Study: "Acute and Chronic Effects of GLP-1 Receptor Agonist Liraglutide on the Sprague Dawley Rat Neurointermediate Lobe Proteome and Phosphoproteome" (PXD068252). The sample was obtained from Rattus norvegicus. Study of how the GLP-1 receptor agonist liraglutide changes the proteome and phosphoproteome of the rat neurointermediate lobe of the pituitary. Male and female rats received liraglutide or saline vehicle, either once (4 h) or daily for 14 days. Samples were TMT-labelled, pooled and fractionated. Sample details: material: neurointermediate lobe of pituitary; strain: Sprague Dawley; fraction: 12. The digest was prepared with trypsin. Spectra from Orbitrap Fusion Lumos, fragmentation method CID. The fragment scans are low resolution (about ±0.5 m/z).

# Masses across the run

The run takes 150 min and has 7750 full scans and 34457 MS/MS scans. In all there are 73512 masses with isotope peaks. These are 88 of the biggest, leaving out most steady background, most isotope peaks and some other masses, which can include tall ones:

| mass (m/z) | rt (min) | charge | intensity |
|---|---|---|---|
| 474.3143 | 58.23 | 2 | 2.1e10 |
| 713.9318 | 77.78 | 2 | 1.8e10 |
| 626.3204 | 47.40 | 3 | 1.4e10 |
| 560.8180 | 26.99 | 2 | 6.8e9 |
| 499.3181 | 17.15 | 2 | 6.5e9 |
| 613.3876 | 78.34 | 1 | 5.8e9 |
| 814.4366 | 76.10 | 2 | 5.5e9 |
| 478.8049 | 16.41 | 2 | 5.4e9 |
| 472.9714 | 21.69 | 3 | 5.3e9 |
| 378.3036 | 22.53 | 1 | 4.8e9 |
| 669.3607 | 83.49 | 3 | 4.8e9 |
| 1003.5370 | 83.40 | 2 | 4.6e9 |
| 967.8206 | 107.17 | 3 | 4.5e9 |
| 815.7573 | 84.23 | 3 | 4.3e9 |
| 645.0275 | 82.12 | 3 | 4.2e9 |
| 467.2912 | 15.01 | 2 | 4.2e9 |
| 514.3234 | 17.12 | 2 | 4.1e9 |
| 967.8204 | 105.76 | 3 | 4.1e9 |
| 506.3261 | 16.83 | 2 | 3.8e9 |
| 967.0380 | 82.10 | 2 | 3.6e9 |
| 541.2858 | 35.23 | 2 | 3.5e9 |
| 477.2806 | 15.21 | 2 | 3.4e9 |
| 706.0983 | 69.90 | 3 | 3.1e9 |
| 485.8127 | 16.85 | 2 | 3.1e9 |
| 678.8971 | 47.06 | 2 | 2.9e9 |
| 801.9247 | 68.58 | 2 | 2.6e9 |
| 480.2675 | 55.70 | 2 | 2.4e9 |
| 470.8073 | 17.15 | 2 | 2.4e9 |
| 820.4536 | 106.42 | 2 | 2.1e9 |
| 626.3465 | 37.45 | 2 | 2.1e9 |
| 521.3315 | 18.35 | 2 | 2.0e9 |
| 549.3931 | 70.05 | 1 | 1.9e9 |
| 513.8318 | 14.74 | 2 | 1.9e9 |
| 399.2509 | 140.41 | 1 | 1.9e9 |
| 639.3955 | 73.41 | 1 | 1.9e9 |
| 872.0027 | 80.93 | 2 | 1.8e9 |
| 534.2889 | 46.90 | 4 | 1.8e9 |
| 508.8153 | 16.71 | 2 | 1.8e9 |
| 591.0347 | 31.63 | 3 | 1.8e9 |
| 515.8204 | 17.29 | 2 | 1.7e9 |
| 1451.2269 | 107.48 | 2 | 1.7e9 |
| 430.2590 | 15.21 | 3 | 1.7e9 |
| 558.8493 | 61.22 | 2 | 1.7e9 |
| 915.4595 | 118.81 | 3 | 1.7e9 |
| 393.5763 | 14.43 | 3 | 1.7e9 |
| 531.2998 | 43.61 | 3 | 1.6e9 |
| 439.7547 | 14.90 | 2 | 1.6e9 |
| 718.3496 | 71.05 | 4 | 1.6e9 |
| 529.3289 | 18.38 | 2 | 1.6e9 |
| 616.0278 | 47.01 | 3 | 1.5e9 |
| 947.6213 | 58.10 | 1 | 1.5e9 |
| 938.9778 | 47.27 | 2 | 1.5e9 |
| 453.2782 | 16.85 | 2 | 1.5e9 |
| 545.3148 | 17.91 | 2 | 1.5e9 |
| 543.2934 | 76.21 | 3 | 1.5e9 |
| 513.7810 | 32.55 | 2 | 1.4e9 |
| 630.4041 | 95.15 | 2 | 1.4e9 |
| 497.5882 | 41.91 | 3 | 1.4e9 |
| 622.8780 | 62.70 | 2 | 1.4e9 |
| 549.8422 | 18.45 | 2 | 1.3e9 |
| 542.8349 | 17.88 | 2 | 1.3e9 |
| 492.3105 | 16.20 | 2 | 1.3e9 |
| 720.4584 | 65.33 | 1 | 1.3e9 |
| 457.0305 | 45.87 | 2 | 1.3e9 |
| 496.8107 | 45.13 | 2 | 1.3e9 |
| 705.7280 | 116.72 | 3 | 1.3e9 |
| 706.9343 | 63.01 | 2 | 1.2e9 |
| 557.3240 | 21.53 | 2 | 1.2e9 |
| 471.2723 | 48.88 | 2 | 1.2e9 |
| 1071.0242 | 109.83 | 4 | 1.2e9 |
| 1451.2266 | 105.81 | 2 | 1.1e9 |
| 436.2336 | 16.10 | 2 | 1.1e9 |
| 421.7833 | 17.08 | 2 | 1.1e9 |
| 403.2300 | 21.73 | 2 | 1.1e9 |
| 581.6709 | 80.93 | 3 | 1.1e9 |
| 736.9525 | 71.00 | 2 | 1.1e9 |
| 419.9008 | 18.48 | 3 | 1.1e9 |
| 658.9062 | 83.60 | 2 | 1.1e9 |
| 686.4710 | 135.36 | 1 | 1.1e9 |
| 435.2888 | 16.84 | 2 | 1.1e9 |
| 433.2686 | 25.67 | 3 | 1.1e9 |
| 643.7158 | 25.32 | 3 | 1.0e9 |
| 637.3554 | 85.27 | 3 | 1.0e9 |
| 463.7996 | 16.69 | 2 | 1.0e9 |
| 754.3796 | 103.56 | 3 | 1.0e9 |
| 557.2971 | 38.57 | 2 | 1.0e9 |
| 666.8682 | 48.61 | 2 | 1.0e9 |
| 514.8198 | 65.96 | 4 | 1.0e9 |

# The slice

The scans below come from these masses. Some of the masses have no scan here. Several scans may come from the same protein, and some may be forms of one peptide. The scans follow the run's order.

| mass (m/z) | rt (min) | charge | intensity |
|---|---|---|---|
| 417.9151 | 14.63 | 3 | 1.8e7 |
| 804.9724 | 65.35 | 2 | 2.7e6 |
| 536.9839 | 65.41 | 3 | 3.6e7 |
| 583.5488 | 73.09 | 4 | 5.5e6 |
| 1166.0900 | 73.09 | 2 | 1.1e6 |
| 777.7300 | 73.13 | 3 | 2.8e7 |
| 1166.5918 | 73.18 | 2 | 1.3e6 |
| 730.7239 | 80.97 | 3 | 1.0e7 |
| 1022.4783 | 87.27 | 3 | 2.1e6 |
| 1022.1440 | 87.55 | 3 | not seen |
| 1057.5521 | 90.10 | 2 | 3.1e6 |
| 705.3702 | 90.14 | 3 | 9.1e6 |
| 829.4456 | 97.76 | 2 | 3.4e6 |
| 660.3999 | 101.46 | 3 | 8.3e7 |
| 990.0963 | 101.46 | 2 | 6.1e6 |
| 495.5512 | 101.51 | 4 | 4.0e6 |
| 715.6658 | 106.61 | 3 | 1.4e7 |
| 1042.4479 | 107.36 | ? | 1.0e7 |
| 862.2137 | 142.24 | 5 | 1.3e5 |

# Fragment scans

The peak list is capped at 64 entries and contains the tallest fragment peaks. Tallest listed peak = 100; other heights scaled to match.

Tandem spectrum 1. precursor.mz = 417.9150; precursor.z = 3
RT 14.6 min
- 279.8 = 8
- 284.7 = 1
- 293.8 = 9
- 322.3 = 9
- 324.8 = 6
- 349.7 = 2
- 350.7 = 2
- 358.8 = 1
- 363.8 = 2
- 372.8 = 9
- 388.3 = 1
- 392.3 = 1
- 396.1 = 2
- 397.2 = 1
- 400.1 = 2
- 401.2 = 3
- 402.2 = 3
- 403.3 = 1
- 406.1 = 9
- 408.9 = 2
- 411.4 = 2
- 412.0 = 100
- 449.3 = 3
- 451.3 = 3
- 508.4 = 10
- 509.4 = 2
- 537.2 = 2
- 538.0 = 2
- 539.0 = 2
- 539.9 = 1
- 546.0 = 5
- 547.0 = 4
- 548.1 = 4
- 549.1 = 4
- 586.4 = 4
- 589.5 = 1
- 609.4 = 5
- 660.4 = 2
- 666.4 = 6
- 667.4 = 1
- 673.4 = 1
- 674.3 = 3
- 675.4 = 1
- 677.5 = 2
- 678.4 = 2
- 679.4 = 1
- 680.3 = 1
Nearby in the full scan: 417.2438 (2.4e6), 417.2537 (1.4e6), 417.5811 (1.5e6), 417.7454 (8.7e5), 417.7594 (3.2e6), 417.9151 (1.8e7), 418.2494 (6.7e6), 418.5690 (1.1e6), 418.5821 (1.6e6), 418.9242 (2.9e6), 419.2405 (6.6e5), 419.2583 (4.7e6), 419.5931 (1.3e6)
Candidate: (+304.21)-GSHGTGK(+304.21) - probable
Fragment annotation:
451.3	y1 +K(+304.21)
508.4	y2 +G
609.4	y3 +T
666.4	y4 +G
402.2	y5(2+) +H
449.3	b2 +(+304.21)-GS
586.4	b3 +H
293.8	b3(2+)
322.3	b4(2+) +G
372.8	b5(2+) +T
401.2	b6(2+) +G
412.0	precursor-H2O(3+)
509.4	y2 iso1
667.4	y4 iso1

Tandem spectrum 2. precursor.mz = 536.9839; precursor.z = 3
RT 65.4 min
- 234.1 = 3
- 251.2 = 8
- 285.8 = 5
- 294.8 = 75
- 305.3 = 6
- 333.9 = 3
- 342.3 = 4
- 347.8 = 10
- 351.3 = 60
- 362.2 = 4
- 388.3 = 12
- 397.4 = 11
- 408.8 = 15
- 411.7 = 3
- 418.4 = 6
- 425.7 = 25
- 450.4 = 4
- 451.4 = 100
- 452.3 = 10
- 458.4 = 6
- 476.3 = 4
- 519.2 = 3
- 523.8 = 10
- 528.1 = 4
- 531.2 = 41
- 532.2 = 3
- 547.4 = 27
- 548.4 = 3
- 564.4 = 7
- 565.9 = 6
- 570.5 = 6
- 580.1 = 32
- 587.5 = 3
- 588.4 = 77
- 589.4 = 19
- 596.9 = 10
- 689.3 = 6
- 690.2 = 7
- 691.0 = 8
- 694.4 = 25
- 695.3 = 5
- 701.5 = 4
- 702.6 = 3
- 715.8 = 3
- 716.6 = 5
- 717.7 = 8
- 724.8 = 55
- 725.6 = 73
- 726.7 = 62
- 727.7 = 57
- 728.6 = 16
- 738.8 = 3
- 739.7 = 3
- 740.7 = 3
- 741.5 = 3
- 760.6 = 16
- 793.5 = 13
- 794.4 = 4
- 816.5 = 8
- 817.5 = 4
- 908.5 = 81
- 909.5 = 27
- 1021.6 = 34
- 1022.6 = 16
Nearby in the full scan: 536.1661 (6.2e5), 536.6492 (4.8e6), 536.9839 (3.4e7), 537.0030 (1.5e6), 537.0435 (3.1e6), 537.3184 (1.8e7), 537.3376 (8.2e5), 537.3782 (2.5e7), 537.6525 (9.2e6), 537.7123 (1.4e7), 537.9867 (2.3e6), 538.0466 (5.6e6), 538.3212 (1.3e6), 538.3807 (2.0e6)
Candidate: (+304.21)-GNAFVDIHK(+304.21) - secure
Fragment annotation:
451.4	y1 +K(+304.21)
588.4	y2 +H
294.8	y2(2+)
701.5	y3 +I
351.3	y3(2+)
816.5	y4 +D
408.8	y4(2+)
362.2	b1 +(+304.21)-G
476.3	b2 +N
547.4	b3 +A
694.4	b4 +F
347.8	b4(2+)
793.5	b5 +V
397.4	b5(2+)
908.5	b6 +D
1021.6	b7 +I
580.1	b8(2+) +H
570.5	y2-H2O
388.3	b5-H2O(2+)
531.2	precursor-H2O(3+)
452.3	y1 iso1
548.4	b3 iso1
589.4	y2 iso1
695.3	b4 iso1
794.4	b5 iso1
817.5	y4 iso1
909.5	b6 iso1
1022.6	b7 iso1

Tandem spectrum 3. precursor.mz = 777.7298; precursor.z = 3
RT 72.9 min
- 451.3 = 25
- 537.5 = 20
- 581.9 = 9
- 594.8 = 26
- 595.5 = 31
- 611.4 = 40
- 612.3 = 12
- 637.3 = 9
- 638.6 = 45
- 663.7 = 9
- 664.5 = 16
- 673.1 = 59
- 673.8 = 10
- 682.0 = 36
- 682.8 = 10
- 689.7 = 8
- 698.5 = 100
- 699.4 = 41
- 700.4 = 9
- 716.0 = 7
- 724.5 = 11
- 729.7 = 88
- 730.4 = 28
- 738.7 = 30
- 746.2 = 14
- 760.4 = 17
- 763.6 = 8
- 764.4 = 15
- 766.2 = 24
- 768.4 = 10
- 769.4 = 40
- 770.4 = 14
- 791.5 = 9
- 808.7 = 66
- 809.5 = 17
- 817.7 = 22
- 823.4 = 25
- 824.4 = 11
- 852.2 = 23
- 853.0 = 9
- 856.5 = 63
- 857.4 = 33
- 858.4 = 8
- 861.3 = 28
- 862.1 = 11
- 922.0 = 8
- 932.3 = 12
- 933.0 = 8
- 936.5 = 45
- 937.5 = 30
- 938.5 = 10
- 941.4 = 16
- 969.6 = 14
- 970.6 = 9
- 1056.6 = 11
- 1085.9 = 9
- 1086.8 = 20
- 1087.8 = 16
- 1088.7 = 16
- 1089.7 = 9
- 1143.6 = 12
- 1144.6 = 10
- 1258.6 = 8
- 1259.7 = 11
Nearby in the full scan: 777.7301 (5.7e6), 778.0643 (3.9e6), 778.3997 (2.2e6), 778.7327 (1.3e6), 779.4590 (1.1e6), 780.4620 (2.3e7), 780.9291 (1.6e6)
Candidate: (+304.21)-TC(+57.02)AWIHDSSLSASC(+57.02)K(+304.21) - secure
Fragment annotation:
451.3	y1 +K(+304.21)
611.4	y2 +C(+57.02)
769.4	y4 +AS
856.5	y5 +S
969.6	y6 +L
1056.6	y7 +S
1143.6	y8 +S
1258.6	y9 +D
637.3	b3 +(+304.21)-TC(+57.02)A
823.4	b4 +W
936.5	b5 +I
537.5	b6(2+) +H
594.8	b7(2+) +D
638.6	b8(2+) +S
682.0	b9(2+) +S
738.7	b10(2+) +L
817.7	b12(2+) +SA
861.3	b13(2+) +S
673.1	b9-H2O(2+)
698.5	y3 or y10(2+)
612.3	y2 iso1
770.4	y4 iso1
824.4	b4 iso1
857.4	y5 iso1
937.5	b5 iso1
970.6	y6 iso1
1144.6	y8 iso1

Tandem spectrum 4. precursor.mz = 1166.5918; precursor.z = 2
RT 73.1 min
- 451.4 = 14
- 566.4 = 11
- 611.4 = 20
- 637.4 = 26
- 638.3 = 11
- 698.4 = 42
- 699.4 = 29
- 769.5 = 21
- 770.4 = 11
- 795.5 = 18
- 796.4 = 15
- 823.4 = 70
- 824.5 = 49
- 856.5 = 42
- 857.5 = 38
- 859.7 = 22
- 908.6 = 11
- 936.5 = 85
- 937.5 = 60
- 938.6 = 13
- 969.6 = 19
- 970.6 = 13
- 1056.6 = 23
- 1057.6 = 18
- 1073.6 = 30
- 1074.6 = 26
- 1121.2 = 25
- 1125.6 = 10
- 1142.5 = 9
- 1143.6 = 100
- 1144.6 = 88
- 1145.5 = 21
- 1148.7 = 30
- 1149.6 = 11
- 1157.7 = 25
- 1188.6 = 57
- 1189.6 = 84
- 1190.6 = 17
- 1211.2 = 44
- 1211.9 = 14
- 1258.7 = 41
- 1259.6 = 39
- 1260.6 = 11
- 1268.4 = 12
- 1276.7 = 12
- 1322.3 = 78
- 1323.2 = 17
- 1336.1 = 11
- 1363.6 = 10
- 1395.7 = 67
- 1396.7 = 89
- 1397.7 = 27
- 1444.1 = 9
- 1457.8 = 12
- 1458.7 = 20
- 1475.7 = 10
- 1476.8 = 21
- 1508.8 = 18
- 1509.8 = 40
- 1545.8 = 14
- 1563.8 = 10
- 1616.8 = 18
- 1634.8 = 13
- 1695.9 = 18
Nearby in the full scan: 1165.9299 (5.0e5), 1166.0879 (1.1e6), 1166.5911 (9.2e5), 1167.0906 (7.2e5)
Candidate: (+304.21)-TC(+57.02)AWIHDSSLSASC(+57.02)K(+304.21) picked at isotope +1 - secure
Fragment annotation:
451.4	y1 +K(+304.21)
611.4	y2 +C(+57.02)
698.4	y3 +S
769.5	y4 +A
856.5	y5 +S
969.6	y6 +L
1056.6	y7 +S
1143.6	y8 +S
1258.7	y9 +D
1395.7	y10 +H
1508.8	y11 +I
566.4	b2 +(+304.21)-TC(+57.02)
637.4	b3 +A
823.4	b4 +W
936.5	b5 +I
1073.6	b6 +H
1188.6	b7 +D
1475.7	b10 +SSL
1125.6	y8-H2O
1457.8	b10-H2O
795.5	a4
908.6	a5
638.3	b3 iso1
770.4	y4 iso1
937.5	b5 iso1
970.6	y6 iso1
1057.6	y7 iso1
1074.6	b6 iso1
1144.6	y8 iso1
1259.6	y9 iso1

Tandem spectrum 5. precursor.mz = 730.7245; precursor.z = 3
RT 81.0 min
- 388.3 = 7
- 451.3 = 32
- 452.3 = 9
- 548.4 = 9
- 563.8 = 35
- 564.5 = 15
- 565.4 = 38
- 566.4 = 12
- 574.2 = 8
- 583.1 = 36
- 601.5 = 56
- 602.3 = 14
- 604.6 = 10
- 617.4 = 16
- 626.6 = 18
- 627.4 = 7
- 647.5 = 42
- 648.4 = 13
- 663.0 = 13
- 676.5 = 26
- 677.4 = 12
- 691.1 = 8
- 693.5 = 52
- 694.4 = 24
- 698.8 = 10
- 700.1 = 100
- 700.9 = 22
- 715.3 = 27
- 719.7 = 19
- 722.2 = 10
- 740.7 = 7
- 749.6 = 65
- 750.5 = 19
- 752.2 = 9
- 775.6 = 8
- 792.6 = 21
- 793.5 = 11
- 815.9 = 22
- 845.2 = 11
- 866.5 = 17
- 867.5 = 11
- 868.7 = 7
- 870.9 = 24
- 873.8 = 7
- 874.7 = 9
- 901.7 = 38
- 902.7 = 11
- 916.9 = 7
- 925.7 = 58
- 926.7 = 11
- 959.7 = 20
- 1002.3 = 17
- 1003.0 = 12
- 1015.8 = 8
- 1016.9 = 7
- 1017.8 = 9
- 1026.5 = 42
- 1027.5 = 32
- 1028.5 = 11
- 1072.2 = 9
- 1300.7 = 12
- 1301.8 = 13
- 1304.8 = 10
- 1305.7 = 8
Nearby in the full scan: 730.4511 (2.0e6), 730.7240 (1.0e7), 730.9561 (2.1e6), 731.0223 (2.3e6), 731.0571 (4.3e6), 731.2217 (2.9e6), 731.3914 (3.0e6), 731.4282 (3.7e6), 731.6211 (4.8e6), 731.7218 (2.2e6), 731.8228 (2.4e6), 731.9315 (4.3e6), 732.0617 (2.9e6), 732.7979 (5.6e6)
Candidate: (+304.21)-MVTTEC(+57.02)PQFVQNK(+304.21) - secure
Fragment annotation:
451.3	y1 +K(+304.21)
565.4	y2 +N
693.5	y3 +Q
792.6	y4 +V
583.1	y7(2+) +PQF
663.0	y8(2+) +C(+57.02)
866.5	b5
1026.5	b6 +C(+57.02)
626.6	b8(2+) +PQ
700.1	b9(2+) +F
749.6	b10(2+) +V
548.4	y2-NH3
617.4	b8-H2O(2+)
691.1	b9-H2O(2+)
740.7	b10-H2O(2+)
452.3	y1 iso1
566.4	y2 iso1
694.4	y3 iso1
793.5	y4 iso1
867.5	b5 iso1
1027.5	b6 iso1

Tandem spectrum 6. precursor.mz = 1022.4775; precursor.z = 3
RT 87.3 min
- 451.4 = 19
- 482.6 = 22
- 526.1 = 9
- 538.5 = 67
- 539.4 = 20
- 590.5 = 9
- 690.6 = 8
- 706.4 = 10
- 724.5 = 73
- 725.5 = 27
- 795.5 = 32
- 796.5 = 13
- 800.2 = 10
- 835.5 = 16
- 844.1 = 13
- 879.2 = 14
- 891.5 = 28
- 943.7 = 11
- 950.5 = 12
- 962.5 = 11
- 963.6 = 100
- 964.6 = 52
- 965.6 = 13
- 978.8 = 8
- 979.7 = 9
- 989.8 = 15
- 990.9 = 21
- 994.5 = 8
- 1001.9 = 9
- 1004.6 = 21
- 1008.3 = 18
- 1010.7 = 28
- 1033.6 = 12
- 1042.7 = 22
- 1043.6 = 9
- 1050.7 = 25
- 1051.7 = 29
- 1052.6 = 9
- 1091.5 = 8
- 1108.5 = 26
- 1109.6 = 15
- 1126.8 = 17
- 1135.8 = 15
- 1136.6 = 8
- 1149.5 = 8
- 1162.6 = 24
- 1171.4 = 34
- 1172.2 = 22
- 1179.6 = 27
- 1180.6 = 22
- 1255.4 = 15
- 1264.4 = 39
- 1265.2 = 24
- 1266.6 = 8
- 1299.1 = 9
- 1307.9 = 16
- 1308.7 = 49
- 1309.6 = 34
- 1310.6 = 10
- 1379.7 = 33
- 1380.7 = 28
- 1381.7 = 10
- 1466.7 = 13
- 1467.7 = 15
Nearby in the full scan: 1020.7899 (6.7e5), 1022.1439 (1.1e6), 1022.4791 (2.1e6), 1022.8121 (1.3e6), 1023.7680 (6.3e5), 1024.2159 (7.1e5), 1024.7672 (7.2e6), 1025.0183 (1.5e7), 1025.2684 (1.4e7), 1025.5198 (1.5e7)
Candidate: (+304.21)-QC(+57.02)LEDSAAEASGDC(+57.02)DTSPAAWSK(+304.21) picked at isotope +1 - secure
Fragment annotation:
451.4	y1 +K(+304.21)
538.5	y2 +S
724.5	y3 +W
795.5	y4 +A
963.6	y6 +PA
482.6	y6(2+)
1050.7	y7 +S
1266.6	y9 +DT
800.2	y12(2+) +GDC(+57.02)
879.2	y14(2+) +AS
943.7	y15(2+) +E
706.4	b3 +(+304.21)-QC(+57.02)L
835.5	b4 +E
950.5	b5 +D
1108.5	b7 +SA
1179.6	b8 +A
1308.7	b9 +E
1379.7	b10 +A
1466.7	b11 +S
1008.3	b16(2+)
1051.7	b17(2+) +S
1135.8	b19(2+) +PA
1171.4	b20(2+) +A
1264.4	b21(2+) +W
1033.6	y7-NH3
539.4	y2 iso1
725.5	y3 iso1
796.5	y4 iso1
964.6	y6 iso1
1109.6	b7 iso1
1180.6	b8 iso1
1309.6	b9 iso1
1380.7	b10 iso1

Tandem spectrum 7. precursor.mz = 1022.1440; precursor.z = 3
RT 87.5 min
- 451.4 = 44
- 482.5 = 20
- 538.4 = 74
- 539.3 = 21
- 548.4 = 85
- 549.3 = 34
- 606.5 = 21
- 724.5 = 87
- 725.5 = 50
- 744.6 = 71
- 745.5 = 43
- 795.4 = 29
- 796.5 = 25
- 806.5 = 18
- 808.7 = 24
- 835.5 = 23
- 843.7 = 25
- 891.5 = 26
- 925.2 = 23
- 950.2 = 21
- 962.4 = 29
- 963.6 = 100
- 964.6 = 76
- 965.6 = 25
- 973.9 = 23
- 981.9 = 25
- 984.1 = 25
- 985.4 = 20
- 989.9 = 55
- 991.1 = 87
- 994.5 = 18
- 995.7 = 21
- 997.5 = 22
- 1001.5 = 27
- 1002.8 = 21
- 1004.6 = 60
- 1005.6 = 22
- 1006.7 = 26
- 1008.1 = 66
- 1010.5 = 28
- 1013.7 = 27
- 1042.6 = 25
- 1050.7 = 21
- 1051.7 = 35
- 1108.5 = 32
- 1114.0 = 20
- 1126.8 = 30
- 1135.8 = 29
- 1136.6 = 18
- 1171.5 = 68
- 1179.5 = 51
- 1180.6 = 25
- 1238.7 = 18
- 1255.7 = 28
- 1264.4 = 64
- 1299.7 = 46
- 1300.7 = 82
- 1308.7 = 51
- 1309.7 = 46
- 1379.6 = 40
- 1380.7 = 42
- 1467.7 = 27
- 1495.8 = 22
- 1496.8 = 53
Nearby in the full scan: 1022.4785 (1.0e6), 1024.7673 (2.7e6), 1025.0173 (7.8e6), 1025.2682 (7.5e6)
Candidate: (+304.21)-QC(+57.02)LEDSAAEASGDC(+57.02)DTSPAAWSK(+304.21) - secure
Fragment annotation:
451.4	y1 +K(+304.21)
538.4	y2 +S
724.5	y3 +W
795.4	y4 +A
963.6	y6 +PA
482.5	y6(2+)
1050.7	y7 +S
843.7	y13(2+)
835.5	b4
1108.5	b7 +DSA
1179.5	b8 +A
1308.7	b9 +E
1379.6	b10 +A
1008.1	b16(2+)
1051.7	b17(2+) +S
1135.8	b19(2+) +PA
1171.5	b20(2+) +A
1264.4	b21(2+) +W
1042.6	b17-H2O(2+)
539.3	y2 iso1
725.5	y3 iso1
964.6	y6 iso1
1180.6	b8 iso1
1309.7	b9 iso1
1380.7	b10 iso1

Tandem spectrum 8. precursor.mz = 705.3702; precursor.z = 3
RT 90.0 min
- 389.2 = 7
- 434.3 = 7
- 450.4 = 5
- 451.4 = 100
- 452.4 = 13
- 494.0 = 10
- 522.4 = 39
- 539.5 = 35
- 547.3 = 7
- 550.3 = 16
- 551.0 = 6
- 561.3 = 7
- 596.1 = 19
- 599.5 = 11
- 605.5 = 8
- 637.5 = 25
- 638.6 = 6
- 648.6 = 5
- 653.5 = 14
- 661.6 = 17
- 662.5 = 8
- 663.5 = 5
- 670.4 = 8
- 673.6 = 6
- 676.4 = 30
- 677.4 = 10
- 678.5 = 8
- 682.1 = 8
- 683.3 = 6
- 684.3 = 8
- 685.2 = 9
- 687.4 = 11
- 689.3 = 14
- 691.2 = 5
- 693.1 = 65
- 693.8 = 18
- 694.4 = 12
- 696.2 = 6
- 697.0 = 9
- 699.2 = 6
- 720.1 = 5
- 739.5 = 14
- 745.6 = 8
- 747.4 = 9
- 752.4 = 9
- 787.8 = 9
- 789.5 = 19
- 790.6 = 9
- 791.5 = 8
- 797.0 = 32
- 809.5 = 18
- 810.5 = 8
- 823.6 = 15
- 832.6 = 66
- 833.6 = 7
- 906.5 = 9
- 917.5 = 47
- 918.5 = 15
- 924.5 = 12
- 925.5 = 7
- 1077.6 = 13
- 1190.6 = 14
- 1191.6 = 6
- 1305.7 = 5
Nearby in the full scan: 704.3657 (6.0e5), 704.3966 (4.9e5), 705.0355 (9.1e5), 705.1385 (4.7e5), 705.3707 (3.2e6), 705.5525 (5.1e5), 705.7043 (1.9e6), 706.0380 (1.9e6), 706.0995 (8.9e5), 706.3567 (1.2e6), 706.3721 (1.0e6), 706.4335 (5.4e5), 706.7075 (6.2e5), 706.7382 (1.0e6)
Candidate: (+304.21)-ELELQC(+57.02)LDGDDAK(+304.21) - secure
Fragment annotation:
451.4	y1 +K(+304.21)
522.4	y2 +A
637.5	y3 +D
752.4	y4 +D
809.5	y5 +G
924.5	y6 +D
599.5	y8(2+) +C(+57.02)L
720.1	y10(2+) +LQ
434.3	b1 +(+304.21)-E
547.3	b2 +L
676.4	b3 +E
789.5	b4 +L
917.5	b5 +Q
1077.6	b6 +C(+57.02)
539.5	b6(2+)
1190.6	b7 +L
596.1	b7(2+)
1305.7	b8 +D
653.5	b8(2+)
682.1	b9(2+) +G
739.5	b10(2+) +D
797.0	b11(2+) +D
832.6	b12(2+) +A
906.5	y6-H2O
823.6	b12-H2O(2+)
452.4	y1 iso1
638.6	y3 iso1
677.4	b3 iso1
790.6	b4 iso1
810.5	y5 iso1
918.5	b5 iso1
925.5	y6 iso1
1191.6	b7 iso1

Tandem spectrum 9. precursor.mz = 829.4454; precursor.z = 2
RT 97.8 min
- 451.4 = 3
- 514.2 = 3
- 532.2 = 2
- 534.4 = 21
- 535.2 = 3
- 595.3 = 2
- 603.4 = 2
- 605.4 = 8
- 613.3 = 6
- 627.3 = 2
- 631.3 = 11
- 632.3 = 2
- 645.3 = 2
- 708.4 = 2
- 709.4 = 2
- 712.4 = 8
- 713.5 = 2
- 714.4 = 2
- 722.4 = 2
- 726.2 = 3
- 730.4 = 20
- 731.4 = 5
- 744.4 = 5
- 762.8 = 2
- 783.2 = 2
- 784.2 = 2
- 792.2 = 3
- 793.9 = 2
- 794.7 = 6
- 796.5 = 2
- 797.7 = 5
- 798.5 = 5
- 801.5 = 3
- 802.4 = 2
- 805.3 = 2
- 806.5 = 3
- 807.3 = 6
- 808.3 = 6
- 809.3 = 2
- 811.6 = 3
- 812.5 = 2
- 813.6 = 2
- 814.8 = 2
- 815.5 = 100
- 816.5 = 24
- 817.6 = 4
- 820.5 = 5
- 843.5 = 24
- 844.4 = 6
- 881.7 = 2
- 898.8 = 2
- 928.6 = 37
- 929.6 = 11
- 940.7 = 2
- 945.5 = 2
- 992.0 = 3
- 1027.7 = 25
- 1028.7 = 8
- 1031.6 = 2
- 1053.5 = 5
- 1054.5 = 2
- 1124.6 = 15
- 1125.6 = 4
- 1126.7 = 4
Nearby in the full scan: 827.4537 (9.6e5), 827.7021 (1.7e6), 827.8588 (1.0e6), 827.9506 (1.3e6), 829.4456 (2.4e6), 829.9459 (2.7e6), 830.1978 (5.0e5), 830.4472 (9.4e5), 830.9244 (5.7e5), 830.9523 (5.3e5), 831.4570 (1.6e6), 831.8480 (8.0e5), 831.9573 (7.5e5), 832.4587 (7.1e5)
Candidate: GEETDVVLPLAPYVR - secure
Fragment annotation:
534.4	y4
605.4	y5 +A
815.5	y7 +PL
928.6	y8 +L
1027.7	y9 +V
532.2	b5
631.3	b6 +V
730.4	b7 +V
843.5	b8 +L
1053.5	b10 +PL
1124.6	b11 +A
798.5	y7-NH3
514.2	b5-H2O
613.3	b6-H2O
712.4	b7-H2O
535.2	y4 iso1
632.3	b6 iso1
713.5	b7-H2O iso1
731.4	b7 iso1
816.5	y7 iso1
844.4	b8 iso1
929.6	y8 iso1
1028.7	y9 iso1
1054.5	b10 iso1
1125.6	b11 iso1

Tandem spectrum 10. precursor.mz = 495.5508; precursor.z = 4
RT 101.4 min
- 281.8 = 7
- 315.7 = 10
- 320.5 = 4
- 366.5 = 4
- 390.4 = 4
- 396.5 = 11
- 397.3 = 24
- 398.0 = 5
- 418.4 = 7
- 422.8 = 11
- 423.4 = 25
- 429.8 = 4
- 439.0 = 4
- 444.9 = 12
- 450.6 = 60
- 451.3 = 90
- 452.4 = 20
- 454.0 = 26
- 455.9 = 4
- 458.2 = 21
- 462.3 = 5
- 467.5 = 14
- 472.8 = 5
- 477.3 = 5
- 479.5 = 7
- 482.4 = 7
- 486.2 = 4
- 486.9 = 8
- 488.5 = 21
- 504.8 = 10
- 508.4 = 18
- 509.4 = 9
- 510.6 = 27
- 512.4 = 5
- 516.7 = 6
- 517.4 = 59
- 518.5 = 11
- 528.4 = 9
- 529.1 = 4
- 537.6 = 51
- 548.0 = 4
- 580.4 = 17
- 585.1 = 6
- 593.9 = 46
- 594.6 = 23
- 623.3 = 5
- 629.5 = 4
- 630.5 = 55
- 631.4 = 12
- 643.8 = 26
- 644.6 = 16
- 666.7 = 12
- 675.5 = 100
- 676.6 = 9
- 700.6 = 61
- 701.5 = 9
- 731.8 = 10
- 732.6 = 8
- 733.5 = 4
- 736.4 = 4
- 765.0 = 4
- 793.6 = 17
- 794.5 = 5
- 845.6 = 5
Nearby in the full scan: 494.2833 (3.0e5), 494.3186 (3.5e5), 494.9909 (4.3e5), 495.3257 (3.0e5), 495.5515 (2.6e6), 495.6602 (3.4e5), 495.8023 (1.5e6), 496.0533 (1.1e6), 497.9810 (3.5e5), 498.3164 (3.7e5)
Candidate: (+304.21)-LVIYLEHNLEK(+304.21) - secure
Fragment annotation:
451.3	y1 +K(+304.21)
580.4	y2 +E
472.8	y5(2+) +HNL
537.6	y6(2+) +E
593.9	y7(2+) +L
675.5	y8(2+) +Y
450.6	y8(3+)
488.5	y9(3+) +I
418.4	b1 +(+304.21)-L
517.4	b2 +V
630.5	b3 +I
793.6	b4 +Y
454.0	b5(2+) +L
643.8	b8(2+) +EHN
700.6	b9(2+) +L
765.0	b10(2+) +E
528.4	y6-H2O(2+)
315.7	y5(3+) or b3(2+)
452.4	y1 iso1
631.4	b3 iso1
794.5	b4 iso1

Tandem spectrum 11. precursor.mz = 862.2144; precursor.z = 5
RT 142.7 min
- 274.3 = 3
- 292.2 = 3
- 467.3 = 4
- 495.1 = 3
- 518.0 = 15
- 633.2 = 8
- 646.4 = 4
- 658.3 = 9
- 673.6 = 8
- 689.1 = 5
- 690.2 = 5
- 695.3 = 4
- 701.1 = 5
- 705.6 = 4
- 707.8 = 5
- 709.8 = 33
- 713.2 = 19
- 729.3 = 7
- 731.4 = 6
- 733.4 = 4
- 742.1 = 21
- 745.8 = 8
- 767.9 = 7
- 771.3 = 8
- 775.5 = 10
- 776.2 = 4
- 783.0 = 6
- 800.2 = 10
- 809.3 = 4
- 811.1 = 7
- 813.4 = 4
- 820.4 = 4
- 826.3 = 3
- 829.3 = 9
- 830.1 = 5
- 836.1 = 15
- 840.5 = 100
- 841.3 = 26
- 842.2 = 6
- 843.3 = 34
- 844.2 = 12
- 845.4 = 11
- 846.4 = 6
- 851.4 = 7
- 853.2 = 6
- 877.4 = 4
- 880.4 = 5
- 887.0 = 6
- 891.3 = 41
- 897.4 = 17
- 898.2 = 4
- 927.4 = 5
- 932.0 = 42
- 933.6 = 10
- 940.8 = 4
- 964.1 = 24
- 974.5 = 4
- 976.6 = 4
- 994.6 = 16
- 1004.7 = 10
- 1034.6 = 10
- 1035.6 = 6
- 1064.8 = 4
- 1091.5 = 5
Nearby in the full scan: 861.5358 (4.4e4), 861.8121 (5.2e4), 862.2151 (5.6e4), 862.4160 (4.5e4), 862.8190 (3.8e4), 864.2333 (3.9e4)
Candidate: no confident match

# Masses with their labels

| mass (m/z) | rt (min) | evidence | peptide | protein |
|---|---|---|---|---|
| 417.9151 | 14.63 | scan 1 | (+304.21)-GSHGTGK(+304.21) | Pfkp |
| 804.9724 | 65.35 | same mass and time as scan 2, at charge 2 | (+304.21)-GNAFVDIHK(+304.21) | Kng1 |
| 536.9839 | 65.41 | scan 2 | (+304.21)-GNAFVDIHK(+304.21) | Kng1 |
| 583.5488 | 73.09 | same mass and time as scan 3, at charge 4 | (+304.21)-TC(+57.02)AWIHDSSLSASC(+57.02)K(+304.21) | Psap |
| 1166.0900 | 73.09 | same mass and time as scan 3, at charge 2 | (+304.21)-TC(+57.02)AWIHDSSLSASC(+57.02)K(+304.21) | Psap |
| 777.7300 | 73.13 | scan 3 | (+304.21)-TC(+57.02)AWIHDSSLSASC(+57.02)K(+304.21) | Psap |
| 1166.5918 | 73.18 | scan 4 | (+304.21)-TC(+57.02)AWIHDSSLSASC(+57.02)K(+304.21) picked at isotope +1 | Psap |
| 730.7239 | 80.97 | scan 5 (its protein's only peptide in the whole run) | (+304.21)-MVTTEC(+57.02)PQFVQNK(+304.21) | S100a8 (rests on one peptide) |
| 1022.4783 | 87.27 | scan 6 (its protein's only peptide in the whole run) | (+304.21)-QC(+57.02)LEDSAAEASGDC(+57.02)DTSPAAWSK(+304.21) picked at isotope +1 | Recql (rests on one peptide) |
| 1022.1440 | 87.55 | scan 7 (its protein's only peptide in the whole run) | (+304.21)-QC(+57.02)LEDSAAEASGDC(+57.02)DTSPAAWSK(+304.21) | Recql (rests on one peptide) |
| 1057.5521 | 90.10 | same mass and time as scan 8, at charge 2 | (+304.21)-ELELQC(+57.02)LDGDDAK(+304.21) | Slc4a1 |
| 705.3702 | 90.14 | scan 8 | (+304.21)-ELELQC(+57.02)LDGDDAK(+304.21) | Slc4a1 |
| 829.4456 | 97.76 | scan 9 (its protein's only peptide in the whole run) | GEETDVVLPLAPYVR | Chl1 (rests on one peptide) |
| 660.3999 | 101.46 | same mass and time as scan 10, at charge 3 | (+304.21)-LVIYLEHNLEK(+304.21) | Psap |
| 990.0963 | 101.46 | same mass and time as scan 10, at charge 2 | (+304.21)-LVIYLEHNLEK(+304.21) | Psap |
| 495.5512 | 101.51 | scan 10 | (+304.21)-LVIYLEHNLEK(+304.21) | Psap |
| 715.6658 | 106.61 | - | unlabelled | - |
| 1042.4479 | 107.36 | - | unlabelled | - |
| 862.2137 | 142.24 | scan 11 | unlabelled | - |

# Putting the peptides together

- Scans 3, 4 and 10: 2 peptides of Prosaposin (Psap, P10960). These scans cover residues 93-107 and 445-455 of its 554 residues.